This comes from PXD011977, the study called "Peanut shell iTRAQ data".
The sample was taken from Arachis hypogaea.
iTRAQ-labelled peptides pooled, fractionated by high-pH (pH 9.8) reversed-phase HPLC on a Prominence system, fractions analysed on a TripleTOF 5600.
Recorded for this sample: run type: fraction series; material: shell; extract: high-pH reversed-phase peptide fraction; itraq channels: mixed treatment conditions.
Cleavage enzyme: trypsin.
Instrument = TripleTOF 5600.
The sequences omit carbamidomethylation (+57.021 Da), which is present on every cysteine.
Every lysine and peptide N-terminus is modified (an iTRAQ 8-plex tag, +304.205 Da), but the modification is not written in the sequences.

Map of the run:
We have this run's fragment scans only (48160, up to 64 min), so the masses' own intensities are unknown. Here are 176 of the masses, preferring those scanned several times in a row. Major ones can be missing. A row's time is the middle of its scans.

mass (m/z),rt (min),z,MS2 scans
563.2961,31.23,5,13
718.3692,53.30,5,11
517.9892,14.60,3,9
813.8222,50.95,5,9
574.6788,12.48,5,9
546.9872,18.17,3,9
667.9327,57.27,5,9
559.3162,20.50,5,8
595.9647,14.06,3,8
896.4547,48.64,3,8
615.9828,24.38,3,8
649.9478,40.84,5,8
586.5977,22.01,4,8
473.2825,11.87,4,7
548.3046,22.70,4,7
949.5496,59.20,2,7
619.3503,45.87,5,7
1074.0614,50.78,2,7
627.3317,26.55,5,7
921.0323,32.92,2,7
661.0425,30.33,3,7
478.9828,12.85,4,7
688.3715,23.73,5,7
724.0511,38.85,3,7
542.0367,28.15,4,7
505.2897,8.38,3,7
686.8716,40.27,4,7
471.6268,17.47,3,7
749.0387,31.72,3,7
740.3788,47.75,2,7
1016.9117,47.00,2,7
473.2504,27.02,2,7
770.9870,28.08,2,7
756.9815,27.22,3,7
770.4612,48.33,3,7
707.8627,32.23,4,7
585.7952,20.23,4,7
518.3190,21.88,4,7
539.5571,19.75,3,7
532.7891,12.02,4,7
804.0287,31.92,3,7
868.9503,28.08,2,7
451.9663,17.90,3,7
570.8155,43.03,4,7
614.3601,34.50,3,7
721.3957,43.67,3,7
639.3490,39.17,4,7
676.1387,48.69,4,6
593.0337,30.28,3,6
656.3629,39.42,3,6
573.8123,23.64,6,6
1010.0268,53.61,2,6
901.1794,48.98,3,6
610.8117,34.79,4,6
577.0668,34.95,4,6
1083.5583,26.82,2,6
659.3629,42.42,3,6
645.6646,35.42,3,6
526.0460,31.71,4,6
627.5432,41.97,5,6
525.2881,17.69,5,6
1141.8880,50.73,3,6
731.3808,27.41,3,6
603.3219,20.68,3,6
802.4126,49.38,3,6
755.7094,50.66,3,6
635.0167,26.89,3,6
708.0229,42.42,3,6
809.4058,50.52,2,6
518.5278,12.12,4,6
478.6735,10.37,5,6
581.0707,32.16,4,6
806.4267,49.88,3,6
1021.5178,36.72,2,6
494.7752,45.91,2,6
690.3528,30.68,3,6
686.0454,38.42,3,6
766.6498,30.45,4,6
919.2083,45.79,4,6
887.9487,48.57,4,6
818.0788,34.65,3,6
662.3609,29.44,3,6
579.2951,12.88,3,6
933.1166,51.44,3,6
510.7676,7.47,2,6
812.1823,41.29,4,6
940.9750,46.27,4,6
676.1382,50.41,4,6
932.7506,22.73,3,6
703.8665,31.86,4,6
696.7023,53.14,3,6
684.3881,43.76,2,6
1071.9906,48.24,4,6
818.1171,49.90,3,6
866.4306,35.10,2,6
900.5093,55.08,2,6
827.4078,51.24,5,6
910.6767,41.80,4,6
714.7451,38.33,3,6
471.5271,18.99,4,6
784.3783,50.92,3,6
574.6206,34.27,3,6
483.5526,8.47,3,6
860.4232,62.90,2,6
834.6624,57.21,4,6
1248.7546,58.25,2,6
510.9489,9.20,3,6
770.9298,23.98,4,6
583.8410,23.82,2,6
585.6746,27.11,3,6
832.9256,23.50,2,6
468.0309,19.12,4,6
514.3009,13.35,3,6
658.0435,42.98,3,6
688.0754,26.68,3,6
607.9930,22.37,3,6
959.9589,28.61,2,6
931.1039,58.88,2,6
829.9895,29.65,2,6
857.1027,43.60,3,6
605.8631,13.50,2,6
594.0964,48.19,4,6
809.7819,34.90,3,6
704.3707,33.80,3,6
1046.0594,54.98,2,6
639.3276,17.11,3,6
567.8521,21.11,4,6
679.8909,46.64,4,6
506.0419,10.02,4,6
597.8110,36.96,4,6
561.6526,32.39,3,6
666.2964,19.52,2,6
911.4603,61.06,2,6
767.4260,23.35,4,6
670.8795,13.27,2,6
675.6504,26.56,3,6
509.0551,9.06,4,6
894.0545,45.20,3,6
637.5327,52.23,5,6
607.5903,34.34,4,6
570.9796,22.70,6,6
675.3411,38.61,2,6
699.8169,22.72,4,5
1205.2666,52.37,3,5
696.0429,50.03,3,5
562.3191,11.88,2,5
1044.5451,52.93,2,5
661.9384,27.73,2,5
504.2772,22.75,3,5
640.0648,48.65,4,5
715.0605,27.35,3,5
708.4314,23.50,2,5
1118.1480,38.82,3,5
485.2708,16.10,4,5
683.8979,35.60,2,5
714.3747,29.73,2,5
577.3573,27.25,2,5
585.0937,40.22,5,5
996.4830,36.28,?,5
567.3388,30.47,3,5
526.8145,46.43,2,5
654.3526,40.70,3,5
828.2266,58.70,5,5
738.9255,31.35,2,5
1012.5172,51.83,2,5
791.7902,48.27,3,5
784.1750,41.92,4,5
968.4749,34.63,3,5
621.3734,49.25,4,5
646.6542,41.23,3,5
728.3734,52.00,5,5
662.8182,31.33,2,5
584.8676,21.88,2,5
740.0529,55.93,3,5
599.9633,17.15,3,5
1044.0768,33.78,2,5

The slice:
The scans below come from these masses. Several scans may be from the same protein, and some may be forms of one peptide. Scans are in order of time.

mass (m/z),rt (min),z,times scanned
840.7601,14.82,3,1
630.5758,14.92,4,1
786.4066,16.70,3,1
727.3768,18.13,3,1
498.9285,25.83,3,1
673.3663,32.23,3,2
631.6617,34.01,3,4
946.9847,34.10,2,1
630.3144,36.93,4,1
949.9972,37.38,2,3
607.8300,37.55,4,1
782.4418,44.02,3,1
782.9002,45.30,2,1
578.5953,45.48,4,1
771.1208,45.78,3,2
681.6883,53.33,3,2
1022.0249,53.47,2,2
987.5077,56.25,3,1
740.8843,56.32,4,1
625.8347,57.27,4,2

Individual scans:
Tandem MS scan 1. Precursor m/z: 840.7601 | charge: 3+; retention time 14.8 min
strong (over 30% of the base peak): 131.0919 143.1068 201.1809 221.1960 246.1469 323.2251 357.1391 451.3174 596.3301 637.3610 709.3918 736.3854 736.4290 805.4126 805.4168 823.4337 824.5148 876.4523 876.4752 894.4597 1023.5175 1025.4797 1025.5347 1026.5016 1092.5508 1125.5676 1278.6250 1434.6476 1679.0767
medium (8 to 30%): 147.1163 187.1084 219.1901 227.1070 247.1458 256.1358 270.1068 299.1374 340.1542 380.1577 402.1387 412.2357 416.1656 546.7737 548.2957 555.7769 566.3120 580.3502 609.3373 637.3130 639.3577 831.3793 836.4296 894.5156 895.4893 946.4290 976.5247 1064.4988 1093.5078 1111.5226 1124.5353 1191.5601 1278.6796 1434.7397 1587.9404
Peak assignments: 451.3174: y(1), 580.3502: y(2), 709.3918: y(3), 1025.4797: y(6), 1064.4988: y(18)^2, 566.3120: b(3), 823.4337: b(6), 894.4597: b(7), 1023.5175: b(8), 548.2957: b(3)-H2O, 805.4168: b(6)-H2O, 876.4752: b(7)-H2O, 1092.5508: b(9)-H2O, 1278.6250: b(11)-H2O
Peptide matches:
* SSSAVSAESVSVVSNDEEK selected as M+1, 90%
From: Eukaryotic translation initiation factor 4G (Ahy_B06g085069, A0A444YTF1)

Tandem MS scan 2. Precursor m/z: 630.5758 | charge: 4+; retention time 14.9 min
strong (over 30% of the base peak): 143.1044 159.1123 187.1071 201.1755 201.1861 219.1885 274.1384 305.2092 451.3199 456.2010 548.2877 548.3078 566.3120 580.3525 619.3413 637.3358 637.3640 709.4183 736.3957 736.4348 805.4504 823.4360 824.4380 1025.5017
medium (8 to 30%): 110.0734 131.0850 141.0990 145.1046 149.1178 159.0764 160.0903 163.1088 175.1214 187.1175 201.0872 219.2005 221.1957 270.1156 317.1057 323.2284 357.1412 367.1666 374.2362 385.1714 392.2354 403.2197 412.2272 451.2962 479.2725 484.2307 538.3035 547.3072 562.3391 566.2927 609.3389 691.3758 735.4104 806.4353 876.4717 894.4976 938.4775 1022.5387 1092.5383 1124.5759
Peak assignments: 451.3199: y(1), 580.3525: y(2), 824.4380: y(4), 938.4775: y(5), 1025.5017: y(6), 1124.5759: y(7), 479.2725: b(2), 566.3120: b(3), 637.3358: b(4), 823.4360: b(6), 894.4976: b(7), 562.3391: y(2)-H2O, 806.4353: y(4)-H2O, 548.3078: b(3)-H2O, 619.3413: b(4)-H2O, 805.4504: b(6)-H2O, 876.4717: b(7)-H2O, 1092.5383: b(9)-H2O, 538.3035: a(3), 274.1384: int. SVS
Peptide matches:
* SSSAVSAESVSVVSNDEEK, 99%
From: Eukaryotic translation initiation factor 4G (Ahy_B06g085069, A0A444YTF1)

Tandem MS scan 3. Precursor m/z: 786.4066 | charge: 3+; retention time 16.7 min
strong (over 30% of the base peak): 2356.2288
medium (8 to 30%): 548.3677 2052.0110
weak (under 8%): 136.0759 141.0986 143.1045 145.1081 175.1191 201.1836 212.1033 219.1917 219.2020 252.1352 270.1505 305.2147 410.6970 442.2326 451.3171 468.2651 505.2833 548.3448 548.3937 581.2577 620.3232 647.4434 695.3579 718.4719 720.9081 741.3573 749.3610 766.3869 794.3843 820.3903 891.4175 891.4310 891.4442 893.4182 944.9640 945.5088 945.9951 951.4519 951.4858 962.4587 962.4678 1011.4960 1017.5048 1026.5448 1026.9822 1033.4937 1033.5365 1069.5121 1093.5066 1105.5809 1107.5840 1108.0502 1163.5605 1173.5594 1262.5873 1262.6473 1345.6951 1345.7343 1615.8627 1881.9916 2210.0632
Peak assignments: 175.1191: y(1), 695.3579: y(7), 766.3869: y(8), 951.4519: y(10), 1345.7343: y(14), 1615.8627: y(17), 741.3573: b(4), 1011.4960: b(7), 620.3232: y(6)-H2O, 749.3610: y(8)-NH3, 2356.2288: precursor, 136.0759: imm Y, 305.2147: intact tag
Peptide matches:
* YGSEGGRPLALGQAGGVGYSR selected as M+1, 50%
From: Eukaryotic translation initiation factor 3 subunit C (Ahy_A06g026922, A0A445CM22), if the peptide is right

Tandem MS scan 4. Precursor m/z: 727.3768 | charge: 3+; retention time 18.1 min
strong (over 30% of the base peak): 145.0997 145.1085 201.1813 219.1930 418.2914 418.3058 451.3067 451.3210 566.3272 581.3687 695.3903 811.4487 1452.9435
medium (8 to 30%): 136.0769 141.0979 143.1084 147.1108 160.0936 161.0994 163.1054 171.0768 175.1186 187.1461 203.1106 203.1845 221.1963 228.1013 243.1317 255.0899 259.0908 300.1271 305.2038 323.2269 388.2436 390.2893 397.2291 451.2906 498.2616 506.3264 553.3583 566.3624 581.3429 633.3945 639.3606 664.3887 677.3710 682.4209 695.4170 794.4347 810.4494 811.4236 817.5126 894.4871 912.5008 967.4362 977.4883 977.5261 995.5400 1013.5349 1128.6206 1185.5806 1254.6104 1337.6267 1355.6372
Peak assignments: 451.3210: y(1), 418.2914: b(1), 581.3687: b(2), 682.4209: b(3), 811.4487: b(4), 912.5008: b(5), 1013.5349: b(6), 1185.5806: b(8), 664.3887: b(3)-H2O, 894.4871: b(5)-H2O, 995.5400: b(6)-H2O, 1254.6104: b(9)-H2O, 553.3583: a(2), 136.0769: imm Y
Peptide matches:
* LYTETTDGSNIETK, 99%
From: alpha,alpha-trehalose-phosphate synthase (UDP-forming) (DS421_19g672170, A0A6B9VFY2)

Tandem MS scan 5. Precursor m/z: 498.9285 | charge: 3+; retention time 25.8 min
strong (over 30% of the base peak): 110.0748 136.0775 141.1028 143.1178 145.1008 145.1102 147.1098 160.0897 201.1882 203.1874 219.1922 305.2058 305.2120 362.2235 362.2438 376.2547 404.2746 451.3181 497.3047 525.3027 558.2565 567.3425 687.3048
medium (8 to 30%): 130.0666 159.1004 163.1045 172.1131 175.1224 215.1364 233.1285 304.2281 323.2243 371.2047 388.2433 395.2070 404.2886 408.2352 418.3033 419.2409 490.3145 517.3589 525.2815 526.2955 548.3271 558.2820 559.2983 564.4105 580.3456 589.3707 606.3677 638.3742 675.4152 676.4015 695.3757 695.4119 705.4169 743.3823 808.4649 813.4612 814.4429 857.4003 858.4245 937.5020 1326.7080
Peak assignments: 175.1224: y(1), 395.2070: y(3), 558.2565: y(4), 687.3048: y(5), 857.4003: y(7), 525.3027: b(2), 638.3742: b(3), 695.4119: b(4), 558.2820: y(9)-H2O^2, 497.3047: a(2), 136.0775: imm Y, 305.2120: intact tag
Peptide matches:
* GYLGLEYYGR, 35%
* GYIGLEYYGR, 30%
* GYIGIEYYGR, 30%
The sequence fits with Ile and with Leu.
From: alpha,alpha-trehalose-phosphate synthase (UDP-forming) (DS421_19g672170, A0A6B9VFY2)

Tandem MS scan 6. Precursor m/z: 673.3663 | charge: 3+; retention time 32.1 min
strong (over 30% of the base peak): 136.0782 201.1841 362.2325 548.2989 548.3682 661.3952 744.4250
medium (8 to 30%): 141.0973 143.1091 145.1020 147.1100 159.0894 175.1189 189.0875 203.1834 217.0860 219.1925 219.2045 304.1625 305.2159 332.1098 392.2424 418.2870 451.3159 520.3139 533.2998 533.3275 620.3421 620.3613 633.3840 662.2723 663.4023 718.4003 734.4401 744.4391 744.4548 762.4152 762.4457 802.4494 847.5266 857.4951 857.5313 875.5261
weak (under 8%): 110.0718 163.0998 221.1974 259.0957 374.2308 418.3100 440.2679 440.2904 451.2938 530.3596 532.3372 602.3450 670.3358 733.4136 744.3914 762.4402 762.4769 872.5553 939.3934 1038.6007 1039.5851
Peak assignments: 451.3159: y(1), 548.3682: y(2), 663.4023: y(3), 362.2325: b(1), 661.3952: b(3), 762.4457: b(4), 875.5261: b(5), 530.3596: y(2)-H2O, 744.4391: b(4)-H2O, 520.3139: a(2), 847.5266: a(5), 332.1098: int. SED, 159.0894: imm W
Peptide matches:
* GWLTIYTSEDPK, 99%
From: Phospholipase A1 (Ahy_B03g066632, A0A445A4R0)

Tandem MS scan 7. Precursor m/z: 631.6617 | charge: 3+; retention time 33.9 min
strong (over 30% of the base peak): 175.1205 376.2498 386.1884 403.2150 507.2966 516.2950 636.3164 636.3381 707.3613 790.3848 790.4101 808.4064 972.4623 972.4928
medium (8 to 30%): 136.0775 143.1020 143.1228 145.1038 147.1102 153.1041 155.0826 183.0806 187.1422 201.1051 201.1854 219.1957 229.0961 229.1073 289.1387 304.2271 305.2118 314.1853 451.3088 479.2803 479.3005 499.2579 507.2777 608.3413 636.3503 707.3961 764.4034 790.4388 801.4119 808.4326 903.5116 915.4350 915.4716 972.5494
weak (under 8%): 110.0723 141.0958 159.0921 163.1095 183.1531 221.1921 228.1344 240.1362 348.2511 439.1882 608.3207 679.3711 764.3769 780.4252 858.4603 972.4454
Peak assignments: 175.1205: y(1), 403.2150: y(3), 516.2950: y(4), 858.4603: y(8), 915.4716: y(9), 972.4928: y(10), 376.2498: b(1), 507.2966: b(2), 636.3381: b(3), 707.3613: b(4), 808.4064: b(5), 386.1884: y(3)-NH3, 790.4101: b(5)-H2O, 348.2511: a(1), 479.3005: a(2), 608.3413: a(3), 679.3711: a(4), 780.4252: a(5), 228.1344: int. IGG, 305.2118: intact tag
Peptide matches:
* AMEATIGGGGLDLPMR, 99%
From: Eukaryotic translation initiation factor 3 subunit C (Ahy_A06g026922, A0A445CM22)

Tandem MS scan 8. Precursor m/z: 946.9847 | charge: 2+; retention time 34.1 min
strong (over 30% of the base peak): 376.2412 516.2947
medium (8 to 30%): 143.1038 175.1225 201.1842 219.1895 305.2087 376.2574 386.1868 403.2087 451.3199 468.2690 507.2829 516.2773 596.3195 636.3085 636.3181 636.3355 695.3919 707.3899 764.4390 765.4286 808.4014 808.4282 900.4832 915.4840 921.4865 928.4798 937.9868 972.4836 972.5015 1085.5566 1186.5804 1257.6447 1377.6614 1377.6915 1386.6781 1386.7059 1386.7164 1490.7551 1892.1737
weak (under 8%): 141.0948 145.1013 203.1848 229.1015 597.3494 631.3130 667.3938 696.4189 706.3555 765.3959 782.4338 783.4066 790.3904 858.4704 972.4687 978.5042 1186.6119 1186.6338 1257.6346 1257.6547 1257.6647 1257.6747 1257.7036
Same neutral mass as scan 7, in a different charge state and at about the same time. Recurring here: scan 7's b(3), y(3), y(4), y(9) and y(10).
Peak assignments: 403.2087: y(3), 516.2947: y(4), 631.3130: y(5), 915.4840: y(9), 972.5015: y(10), 1085.5566: y(11), 1186.6338: y(12), 1257.6647: y(13), 1386.7059: y(14), 507.2829: b(2), 636.3355: b(3), 808.4282: b(5), 921.4865: b(6), 978.5042: b(7), 1377.6915: b(12), 1490.7551: b(13), 386.1868: y(3)-NH3, 783.4066: y(7)-H2O, 937.9868: precursor-H2O^2, 305.2087: intact tag
Peptide matches:
* AMEATIGGGGLDLPMR, 99%
From: Eukaryotic translation initiation factor 3 subunit C (Ahy_A06g026922, A0A445CM22)

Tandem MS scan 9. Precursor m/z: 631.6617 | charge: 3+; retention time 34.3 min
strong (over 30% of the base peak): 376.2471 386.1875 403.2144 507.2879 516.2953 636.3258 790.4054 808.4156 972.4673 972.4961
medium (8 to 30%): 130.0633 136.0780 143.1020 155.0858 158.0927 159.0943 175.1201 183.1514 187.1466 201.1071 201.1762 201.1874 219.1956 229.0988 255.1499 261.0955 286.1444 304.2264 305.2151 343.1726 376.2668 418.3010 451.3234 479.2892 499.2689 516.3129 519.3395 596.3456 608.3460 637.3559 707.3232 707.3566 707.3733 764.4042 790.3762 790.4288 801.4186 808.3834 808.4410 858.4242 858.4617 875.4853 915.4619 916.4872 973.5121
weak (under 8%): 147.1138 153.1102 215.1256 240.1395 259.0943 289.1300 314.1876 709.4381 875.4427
Same precursor as scan 7 and at about the same time. Shared peaks include that scan's b(4), b(5), y(1), y(3), y(4), y(8), y(9) and y(10).
Peak assignments: 175.1201: y(1), 403.2144: y(3), 516.2953: y(4), 801.4186: y(7), 858.4617: y(8), 915.4619: y(9), 972.4961: y(10), 376.2471: b(1), 507.2879: b(2), 636.3258: b(3), 707.3733: b(4), 808.4156: b(5), 158.0927: y(1)-NH3, 289.1300: y(2)-NH3, 386.1875: y(3)-NH3, 499.2689: y(4)-NH3, 790.4054: b(5)-H2O, 479.2892: a(2), 608.3460: a(3), 201.1071: int. PM-CO, 229.0988: int. PM
Peptide matches:
* AMEATIGGGGLDLPMR, 99%
From: Eukaryotic translation initiation factor 3 subunit C (Ahy_A06g026922, A0A445CM22)

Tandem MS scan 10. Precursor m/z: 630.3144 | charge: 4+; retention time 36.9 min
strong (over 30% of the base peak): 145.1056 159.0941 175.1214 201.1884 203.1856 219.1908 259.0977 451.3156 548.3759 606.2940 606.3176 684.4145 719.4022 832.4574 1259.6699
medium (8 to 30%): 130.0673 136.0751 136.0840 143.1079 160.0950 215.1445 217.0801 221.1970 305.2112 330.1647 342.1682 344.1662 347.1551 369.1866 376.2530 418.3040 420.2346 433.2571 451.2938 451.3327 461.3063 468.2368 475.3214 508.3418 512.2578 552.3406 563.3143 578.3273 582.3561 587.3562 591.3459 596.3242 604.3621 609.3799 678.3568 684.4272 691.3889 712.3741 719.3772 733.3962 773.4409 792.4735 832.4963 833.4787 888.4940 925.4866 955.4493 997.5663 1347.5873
Peak assignments: 451.3156: y(1), 582.3561: y(2), 955.4493: y(5), 420.2346: b(1), 606.2940: b(3), 719.3772: b(4), 832.4574: b(5), 159.0941: imm W, 305.2112: intact tag
Peptide matches:
* DADIIWTSEQVDEEMK selected as M+1, 75%
From: Tubulin--tyrosine ligase-like protein 12 SET-like domain-containing protein (Ahy_A03g013834, A0A445DWA4), if the peptide is right

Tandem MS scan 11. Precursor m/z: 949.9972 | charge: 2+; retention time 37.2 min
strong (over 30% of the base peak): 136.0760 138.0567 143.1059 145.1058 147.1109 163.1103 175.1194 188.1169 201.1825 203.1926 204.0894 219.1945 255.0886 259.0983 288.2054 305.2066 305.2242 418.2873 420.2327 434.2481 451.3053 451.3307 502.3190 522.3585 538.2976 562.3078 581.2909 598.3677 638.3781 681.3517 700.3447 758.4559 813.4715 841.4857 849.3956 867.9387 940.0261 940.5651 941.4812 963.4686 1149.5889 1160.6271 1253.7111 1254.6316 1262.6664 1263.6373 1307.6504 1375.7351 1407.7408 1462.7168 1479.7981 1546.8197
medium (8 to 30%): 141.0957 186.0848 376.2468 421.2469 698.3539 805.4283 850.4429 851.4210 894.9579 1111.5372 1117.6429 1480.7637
Peak assignments: 175.1194: y(1), 288.2054: y(2), 1117.6429: y(10), 1479.7981: y(13), 420.2327: b(1), 681.3517: b(3), 1111.5372: b(7), 851.4210: b(5)-H2O, 941.4812: precursor-NH3^2
Peptide matches:
* DNFTSLEQVTTALR, 90%
From: RING-type domain-containing protein (Ahy_A01g004784, A0A445EX43)

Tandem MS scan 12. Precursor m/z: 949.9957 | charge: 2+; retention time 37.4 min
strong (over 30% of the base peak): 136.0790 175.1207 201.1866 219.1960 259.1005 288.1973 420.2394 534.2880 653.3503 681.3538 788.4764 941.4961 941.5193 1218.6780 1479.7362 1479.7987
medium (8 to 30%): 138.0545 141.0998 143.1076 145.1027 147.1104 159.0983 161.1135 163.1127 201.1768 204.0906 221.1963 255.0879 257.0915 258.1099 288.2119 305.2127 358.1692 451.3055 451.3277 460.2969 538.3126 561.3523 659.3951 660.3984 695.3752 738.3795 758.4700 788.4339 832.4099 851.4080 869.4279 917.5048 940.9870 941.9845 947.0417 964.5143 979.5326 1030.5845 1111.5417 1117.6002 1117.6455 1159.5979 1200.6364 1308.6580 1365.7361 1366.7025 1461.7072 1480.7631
The same precursor as scan 11 and at about the same time. Shared peaks include scan 11's b(1), b(3), b(7), y(1), y(2) and y(13).
Peak assignments: 175.1207: y(1), 288.1973: y(2), 460.2969: y(4), 660.3984: y(6), 788.4764: y(7), 917.5048: y(8), 1030.5845: y(9), 1117.6002: y(10), 1218.6780: y(11), 1365.7361: y(12), 1479.7987: y(13), 420.2394: b(1), 534.2880: b(2), 681.3538: b(3), 869.4279: b(5), 1111.5417: b(7), 1200.6364: y(11)-H2O, 851.4080: b(5)-H2O, 964.5143: b(6)-H2O, 653.3503: a(3), 940.9870: precursor-H2O^2, 941.4961: precursor-NH3^2, 258.1099: int. EQ, 305.2127: intact tag
Peptide matches:
* DNFTSLEQVTTALR, 99%
From: RING-type domain-containing protein (Ahy_A01g004784, A0A445EX43)

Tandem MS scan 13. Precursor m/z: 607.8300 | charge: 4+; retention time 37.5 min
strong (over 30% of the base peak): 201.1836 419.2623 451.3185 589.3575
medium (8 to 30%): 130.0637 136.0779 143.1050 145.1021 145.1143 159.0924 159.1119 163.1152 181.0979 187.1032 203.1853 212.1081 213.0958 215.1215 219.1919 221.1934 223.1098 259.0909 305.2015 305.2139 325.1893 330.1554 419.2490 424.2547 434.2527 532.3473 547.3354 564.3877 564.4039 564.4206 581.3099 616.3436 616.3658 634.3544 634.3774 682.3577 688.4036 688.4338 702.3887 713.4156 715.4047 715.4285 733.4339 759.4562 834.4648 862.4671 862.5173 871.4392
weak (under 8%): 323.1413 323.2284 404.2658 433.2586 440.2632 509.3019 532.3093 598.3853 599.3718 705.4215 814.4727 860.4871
Peak assignments: 451.3185: y(1), 598.3853: y(2), 713.4156: y(3), 814.4727: y(4), 419.2490: b(1), 532.3473: b(2), 589.3575: b(3), 688.4338: b(4), 759.4562: b(5), 159.0924: imm W, 305.2139: intact tag
Peptide matches:
* NIGVATPTLQEWTDFK, 99%
From: Isochorismatase-like domain-containing protein (Ahy_A09g046471, A0A445BQ14)

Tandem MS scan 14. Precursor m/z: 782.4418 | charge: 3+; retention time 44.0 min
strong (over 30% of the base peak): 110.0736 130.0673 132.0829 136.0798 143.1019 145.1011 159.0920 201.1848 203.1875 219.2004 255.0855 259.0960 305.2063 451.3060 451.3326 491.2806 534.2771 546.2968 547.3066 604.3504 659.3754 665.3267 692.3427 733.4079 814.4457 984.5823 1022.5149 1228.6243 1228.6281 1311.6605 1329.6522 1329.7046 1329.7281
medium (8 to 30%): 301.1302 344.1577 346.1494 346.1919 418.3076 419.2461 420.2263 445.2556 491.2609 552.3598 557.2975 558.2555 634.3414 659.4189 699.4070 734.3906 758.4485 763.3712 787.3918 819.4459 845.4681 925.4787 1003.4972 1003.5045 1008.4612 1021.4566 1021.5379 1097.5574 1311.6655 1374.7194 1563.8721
Peak assignments: 552.3598: y(2), 814.4457: y(4), 984.5823: y(6), 491.2806: b(2), 604.3504: b(3), 733.4079: b(4), 1003.4972: b(7)-H2O
Peptide matches:
* EGLESSNLILGIDFTK selected as M+1, 30%
From: RING-type domain-containing protein (Ahy_A01g004784, A0A445EX43), if the peptide is right

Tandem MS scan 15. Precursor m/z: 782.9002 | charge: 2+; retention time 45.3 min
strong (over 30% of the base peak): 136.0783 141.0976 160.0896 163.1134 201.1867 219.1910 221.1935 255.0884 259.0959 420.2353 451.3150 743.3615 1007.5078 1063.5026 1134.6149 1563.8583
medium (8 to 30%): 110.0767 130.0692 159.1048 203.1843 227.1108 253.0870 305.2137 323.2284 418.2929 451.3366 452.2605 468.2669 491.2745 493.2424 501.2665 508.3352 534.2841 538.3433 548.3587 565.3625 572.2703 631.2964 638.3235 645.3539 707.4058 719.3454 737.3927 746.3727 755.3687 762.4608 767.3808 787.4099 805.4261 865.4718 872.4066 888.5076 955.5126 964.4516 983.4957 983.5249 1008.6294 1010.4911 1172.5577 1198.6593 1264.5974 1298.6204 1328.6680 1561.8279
Peak assignments: nothing assigned
Peptide matches: not identified

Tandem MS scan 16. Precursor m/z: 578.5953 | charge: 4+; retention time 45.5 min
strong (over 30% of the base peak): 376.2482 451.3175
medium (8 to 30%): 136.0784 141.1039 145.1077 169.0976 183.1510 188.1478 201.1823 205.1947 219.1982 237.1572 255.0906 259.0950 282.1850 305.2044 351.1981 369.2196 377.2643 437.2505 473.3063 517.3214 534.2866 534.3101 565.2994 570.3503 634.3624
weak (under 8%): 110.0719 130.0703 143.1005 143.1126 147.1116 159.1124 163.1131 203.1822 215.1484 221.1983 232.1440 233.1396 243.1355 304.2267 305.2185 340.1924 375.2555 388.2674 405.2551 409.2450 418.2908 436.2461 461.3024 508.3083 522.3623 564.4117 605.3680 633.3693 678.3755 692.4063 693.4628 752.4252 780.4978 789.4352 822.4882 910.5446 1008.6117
Peak assignments: 451.3175: y(1), 564.4117: y(2), 822.4882: y(4), 376.2482: b(1), 473.3063: b(2), 570.3503: b(3), 780.4978: b(5), 1008.6117: b(7), 282.1850: int. PAL
Peptide matches:
* APPPIEVPALSLEELK, 99%
From: non-specific protein-tyrosine kinase (DS421_19g668730, A0A6B9VEA7)

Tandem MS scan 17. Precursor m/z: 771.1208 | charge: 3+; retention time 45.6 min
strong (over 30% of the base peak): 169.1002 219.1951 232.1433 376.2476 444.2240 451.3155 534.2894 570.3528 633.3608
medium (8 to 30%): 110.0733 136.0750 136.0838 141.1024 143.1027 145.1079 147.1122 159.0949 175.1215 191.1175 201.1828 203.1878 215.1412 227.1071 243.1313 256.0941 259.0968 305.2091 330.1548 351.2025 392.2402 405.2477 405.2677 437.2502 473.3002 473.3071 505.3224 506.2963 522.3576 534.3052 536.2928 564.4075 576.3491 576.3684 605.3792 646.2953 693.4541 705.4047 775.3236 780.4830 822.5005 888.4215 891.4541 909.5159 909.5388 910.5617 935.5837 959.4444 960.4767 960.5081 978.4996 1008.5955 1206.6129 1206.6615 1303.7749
The same neutral mass as scan 16, at another charge and at about the same time. Recurring here: that scan's b(1), b(2), b(3), b(5), b(7), y(1), y(2) and y(4).
Peak assignments: 451.3155: y(1), 564.4075: y(2), 693.4541: y(3), 822.5005: y(4), 935.5837: y(5), 1303.7749: y(9), 376.2476: b(1), 473.3002: b(2), 570.3528: b(3), 780.4830: b(5), 909.5388: b(6), 1008.5955: b(7), 405.2477: int. PPPI, 534.2894: int. PPPIE, 633.3608: int. PPPIEV, 305.2091: intact tag
Peptide matches:
* APPPIEVPALSLEELK, 99%
From: non-specific protein-tyrosine kinase (DS421_19g668730, A0A6B9VEA7)
Another precursor seems to contribute: SLAEGESVEFAIESDPDGR, 3+, precursor 771.37. Ions: 576.3684: b(3), 705.4047: b(4), 775.3236: y(7), 959.4444: y(9), 978.4996: b(7), 1206.6129: b(9)

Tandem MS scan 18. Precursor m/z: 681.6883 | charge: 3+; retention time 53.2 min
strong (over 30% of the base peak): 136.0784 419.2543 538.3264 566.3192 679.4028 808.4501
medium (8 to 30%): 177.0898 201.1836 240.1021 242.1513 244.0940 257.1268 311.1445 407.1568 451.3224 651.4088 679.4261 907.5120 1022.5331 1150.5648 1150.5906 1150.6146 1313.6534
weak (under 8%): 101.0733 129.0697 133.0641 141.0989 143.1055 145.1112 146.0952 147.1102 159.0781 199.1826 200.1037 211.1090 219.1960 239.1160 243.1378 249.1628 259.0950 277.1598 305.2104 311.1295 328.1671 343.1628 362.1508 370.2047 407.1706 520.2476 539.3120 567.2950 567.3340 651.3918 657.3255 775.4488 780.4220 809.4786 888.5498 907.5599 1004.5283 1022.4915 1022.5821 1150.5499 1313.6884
Peak assignments: 177.0898: y(2), 419.2543: b(1), 566.3192: b(2), 679.4028: b(3), 808.4501: b(4), 907.5120: b(5), 1022.5331: b(6), 1150.6146: b(7), 1313.6534: b(8), 159.0781: y(2)-H2O, 1004.5283: b(6)-H2O, 538.3264: a(2), 651.4088: a(3), 370.2047: int. IQQ, 136.0784: imm Y, 305.2104: intact tag
Peptide matches:
* NFLEVDQYIIQQAAS, 50%
* NFLEVDQYLIQQAAS, 50%
The sequence fits with Ile and with Leu.
From: Bet v I/Major latex protein domain-containing protein (Ahy_A05g025363, A0A445D8I2)

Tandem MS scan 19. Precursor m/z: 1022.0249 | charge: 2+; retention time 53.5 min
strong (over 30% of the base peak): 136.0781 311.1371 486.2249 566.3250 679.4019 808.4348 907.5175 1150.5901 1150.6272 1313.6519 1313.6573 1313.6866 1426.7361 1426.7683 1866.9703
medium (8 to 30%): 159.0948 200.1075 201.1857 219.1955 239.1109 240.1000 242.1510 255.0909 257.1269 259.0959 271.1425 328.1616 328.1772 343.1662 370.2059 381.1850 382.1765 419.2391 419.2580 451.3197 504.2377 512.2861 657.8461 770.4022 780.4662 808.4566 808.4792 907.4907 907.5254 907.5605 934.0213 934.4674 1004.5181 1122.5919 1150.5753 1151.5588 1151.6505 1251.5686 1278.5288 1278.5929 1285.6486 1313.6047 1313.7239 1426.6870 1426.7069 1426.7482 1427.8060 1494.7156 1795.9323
Peak assignments: 504.2377: y(5), 419.2580: b(1), 566.3250: b(2), 679.4019: b(3), 808.4566: b(4), 907.5175: b(5), 1150.5901: b(7), 1313.6573: b(8), 1426.7482: b(9), 1795.9323: b(12), 1866.9703: b(13), 486.2249: y(5)-H2O, 1004.5181: b(6)-H2O, 328.1616: int. QQA, 370.2059: int. IQQ, 136.0781: imm Y
Peptide matches:
* NFLEVDQYIIQQAAS, 50%
* NFLEVDQYLIQQAAS, 50%
The sequence fits with Ile and with Leu.
From: Bet v I/Major latex protein domain-containing protein (Ahy_A05g025363, A0A445D8I2)

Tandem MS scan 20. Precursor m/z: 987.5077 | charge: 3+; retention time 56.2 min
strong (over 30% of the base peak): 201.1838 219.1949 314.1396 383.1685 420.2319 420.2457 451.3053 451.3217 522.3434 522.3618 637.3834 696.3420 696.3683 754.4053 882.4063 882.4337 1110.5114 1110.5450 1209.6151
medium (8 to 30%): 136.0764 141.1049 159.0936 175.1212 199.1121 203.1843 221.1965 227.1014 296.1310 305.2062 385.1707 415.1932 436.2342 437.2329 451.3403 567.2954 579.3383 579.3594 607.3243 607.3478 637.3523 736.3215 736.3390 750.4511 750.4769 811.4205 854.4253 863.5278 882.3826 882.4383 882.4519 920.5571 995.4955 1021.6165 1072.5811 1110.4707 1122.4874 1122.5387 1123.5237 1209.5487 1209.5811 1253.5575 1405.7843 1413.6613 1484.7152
Peak assignments: 451.3217: y(1), 522.3618: y(2), 637.3834: y(3), 750.4769: y(4), 920.5571: y(6), 1021.6165: y(7), 1405.7843: y(11), 420.2457: b(1), 696.3420: b(3), 882.4337: b(4), 995.4955: b(5), 1110.5450: b(6), 1209.6151: b(7), 1484.7152: b(10), 385.1707: int. APES, 159.0936: imm W
Peptide matches:
* DFEWIDVFGAAPESATGLLN(deam)AK, 99%
From: Phospholipase A1 (Ahy_B03g066632, A0A445A4R0)

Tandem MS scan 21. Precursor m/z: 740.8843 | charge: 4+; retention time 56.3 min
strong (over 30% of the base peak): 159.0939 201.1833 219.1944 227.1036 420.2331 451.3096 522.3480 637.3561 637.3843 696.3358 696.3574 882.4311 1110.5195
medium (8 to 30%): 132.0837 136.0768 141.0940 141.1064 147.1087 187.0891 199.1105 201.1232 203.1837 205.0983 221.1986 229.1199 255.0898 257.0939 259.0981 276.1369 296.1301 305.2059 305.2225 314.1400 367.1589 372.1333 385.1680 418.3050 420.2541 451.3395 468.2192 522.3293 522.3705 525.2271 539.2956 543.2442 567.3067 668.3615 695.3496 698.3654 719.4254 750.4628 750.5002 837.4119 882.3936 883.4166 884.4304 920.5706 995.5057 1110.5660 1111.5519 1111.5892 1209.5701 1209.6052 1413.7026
Same neutral mass as scan 20, in a different charge state and at about the same time. Shared peaks include that scan's b(3), b(4), b(5), b(7), y(3), y(4) and y(6).
Peak assignments: 451.3096: y(1), 522.3480: y(2), 637.3843: y(3), 750.4628: y(4), 920.5706: y(6), 420.2331: b(1), 567.3067: b(2), 696.3574: b(3), 882.4311: b(4), 995.5057: b(5), 1110.5195: b(6), 1209.6052: b(7), 1413.7026: b(9), 668.3615: a(3), 205.0983: int. FG, 227.1036: int. PE, 385.1680: int. APES, 159.0939: imm W
Peptide matches:
* DFEWIDVFGAAPESATGLLN(deam)AK, 99%
From: Phospholipase A1 (Ahy_B03g066632, A0A445A4R0)

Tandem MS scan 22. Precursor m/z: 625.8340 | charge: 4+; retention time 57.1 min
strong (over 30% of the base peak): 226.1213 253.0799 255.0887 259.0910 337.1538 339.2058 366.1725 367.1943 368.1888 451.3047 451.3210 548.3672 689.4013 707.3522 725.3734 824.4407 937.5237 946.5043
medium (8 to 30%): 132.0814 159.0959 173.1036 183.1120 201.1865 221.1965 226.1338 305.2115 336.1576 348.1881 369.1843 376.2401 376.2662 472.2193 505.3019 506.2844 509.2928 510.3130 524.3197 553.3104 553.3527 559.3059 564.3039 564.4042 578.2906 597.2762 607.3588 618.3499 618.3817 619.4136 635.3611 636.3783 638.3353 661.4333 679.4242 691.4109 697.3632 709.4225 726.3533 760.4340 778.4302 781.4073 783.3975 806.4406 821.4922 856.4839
Peak assignments: 451.3210: y(1), 548.3672: y(2), 619.4136: y(3), 509.2928: b(2), 638.3353: b(3), 725.3734: b(4), 824.4407: b(5), 937.5237: b(6), 707.3522: b(4)-H2O, 806.4406: b(5)-H2O, 305.2115: intact tag
Peptide matches:
* GFESVLSTLEDAVNDAPK, 90%
From: Eukaryotic translation initiation factor 4G (Ahy_B06g085069, A0A444YTF1)

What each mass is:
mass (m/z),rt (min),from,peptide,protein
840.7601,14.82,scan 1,SSSAVSAESVSVVSNDEEK selected as M+1,Eukaryotic translation initiation factor 4G (A0A444YTF1)
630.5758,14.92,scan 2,SSSAVSAESVSVVSNDEEK,Eukaryotic translation initiation factor 4G (A0A444YTF1)
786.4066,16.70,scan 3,YGSEGGRPLALGQAGGVGYSR selected as M+1 (uncertain),"Eukaryotic translation initiation factor 3 subunit C (A0A445CM22), if the peptide is right"
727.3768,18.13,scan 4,LYTETTDGSNIETK,"alpha,alpha-trehalose-phosphate synthase (UDP-forming) (A0A6B9VFY2)"
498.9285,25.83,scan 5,GYLGLEYYGR (I or L uncertain),"alpha,alpha-trehalose-phosphate synthase (UDP-forming) (A0A6B9VFY2)"
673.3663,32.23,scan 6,GWLTIYTSEDPK,Phospholipase A1 (A0A445A4R0)
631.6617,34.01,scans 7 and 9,AMEATIGGGGLDLPMR,Eukaryotic translation initiation factor 3 subunit C (A0A445CM22)
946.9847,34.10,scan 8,AMEATIGGGGLDLPMR,Eukaryotic translation initiation factor 3 subunit C (A0A445CM22)
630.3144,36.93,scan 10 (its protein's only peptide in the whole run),DADIIWTSEQVDEEMK selected as M+1 (uncertain),"Tubulin--tyrosine ligase-like protein 12 SET-like domain-containing protein (A0A445DWA4), if the peptide is right (rests on one peptide)"
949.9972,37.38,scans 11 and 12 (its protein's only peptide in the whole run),DNFTSLEQVTTALR,RING-type domain-containing protein (A0A445EX43) (rests on one peptide)
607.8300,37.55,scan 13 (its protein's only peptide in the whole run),NIGVATPTLQEWTDFK,Isochorismatase-like domain-containing protein (A0A445BQ14) (rests on one peptide)
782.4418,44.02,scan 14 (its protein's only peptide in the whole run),EGLESSNLILGIDFTK selected as M+1 (only a guess),"RING-type domain-containing protein (A0A445EX43), if the peptide is right (rests on one peptide)"
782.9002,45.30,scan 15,unknown,-
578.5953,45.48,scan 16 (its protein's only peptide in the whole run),APPPIEVPALSLEELK,non-specific protein-tyrosine kinase (A0A6B9VEA7) (rests on one peptide)
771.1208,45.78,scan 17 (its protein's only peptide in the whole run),APPPIEVPALSLEELK,non-specific protein-tyrosine kinase (A0A6B9VEA7) (rests on one peptide)
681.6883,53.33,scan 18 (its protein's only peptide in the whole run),NFLEVDQYIIQQAAS (I or L uncertain),Bet v I/Major latex protein domain-containing protein (A0A445D8I2) (rests on one peptide)
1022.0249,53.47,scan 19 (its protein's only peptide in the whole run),NFLEVDQYIIQQAAS (I or L uncertain),Bet v I/Major latex protein domain-containing protein (A0A445D8I2) (rests on one peptide)
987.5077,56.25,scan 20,DFEWIDVFGAAPESATGLLN(deam)AK,Phospholipase A1 (A0A445A4R0)
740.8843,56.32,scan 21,DFEWIDVFGAAPESATGLLN(deam)AK,Phospholipase A1 (A0A445A4R0)
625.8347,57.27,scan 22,GFESVLSTLEDAVNDAPK,Eukaryotic translation initiation factor 4G (A0A444YTF1)

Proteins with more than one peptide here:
- Scans 1, 2 and 22: 2 peptides of Eukaryotic translation initiation factor 4G (Ahy_B06g085069, A0A444YTF1). These scans cover residues 613-631 and 1691-1708 of its 1800 residues.
- Scans 4 and 5: 2 peptides of alpha,alpha-trehalose-phosphate synthase (UDP-forming) (DS421_19g672170, A0A6B9VFY2). These scans cover residues 285-294 and 690-703 of its 855 residues.
- Scans 6, 20 and 21: 2 peptides of Phospholipase A1 (Ahy_B03g066632, A0A445A4R0). These scans cover residues 143-164 and 195-206 of its 419 residues.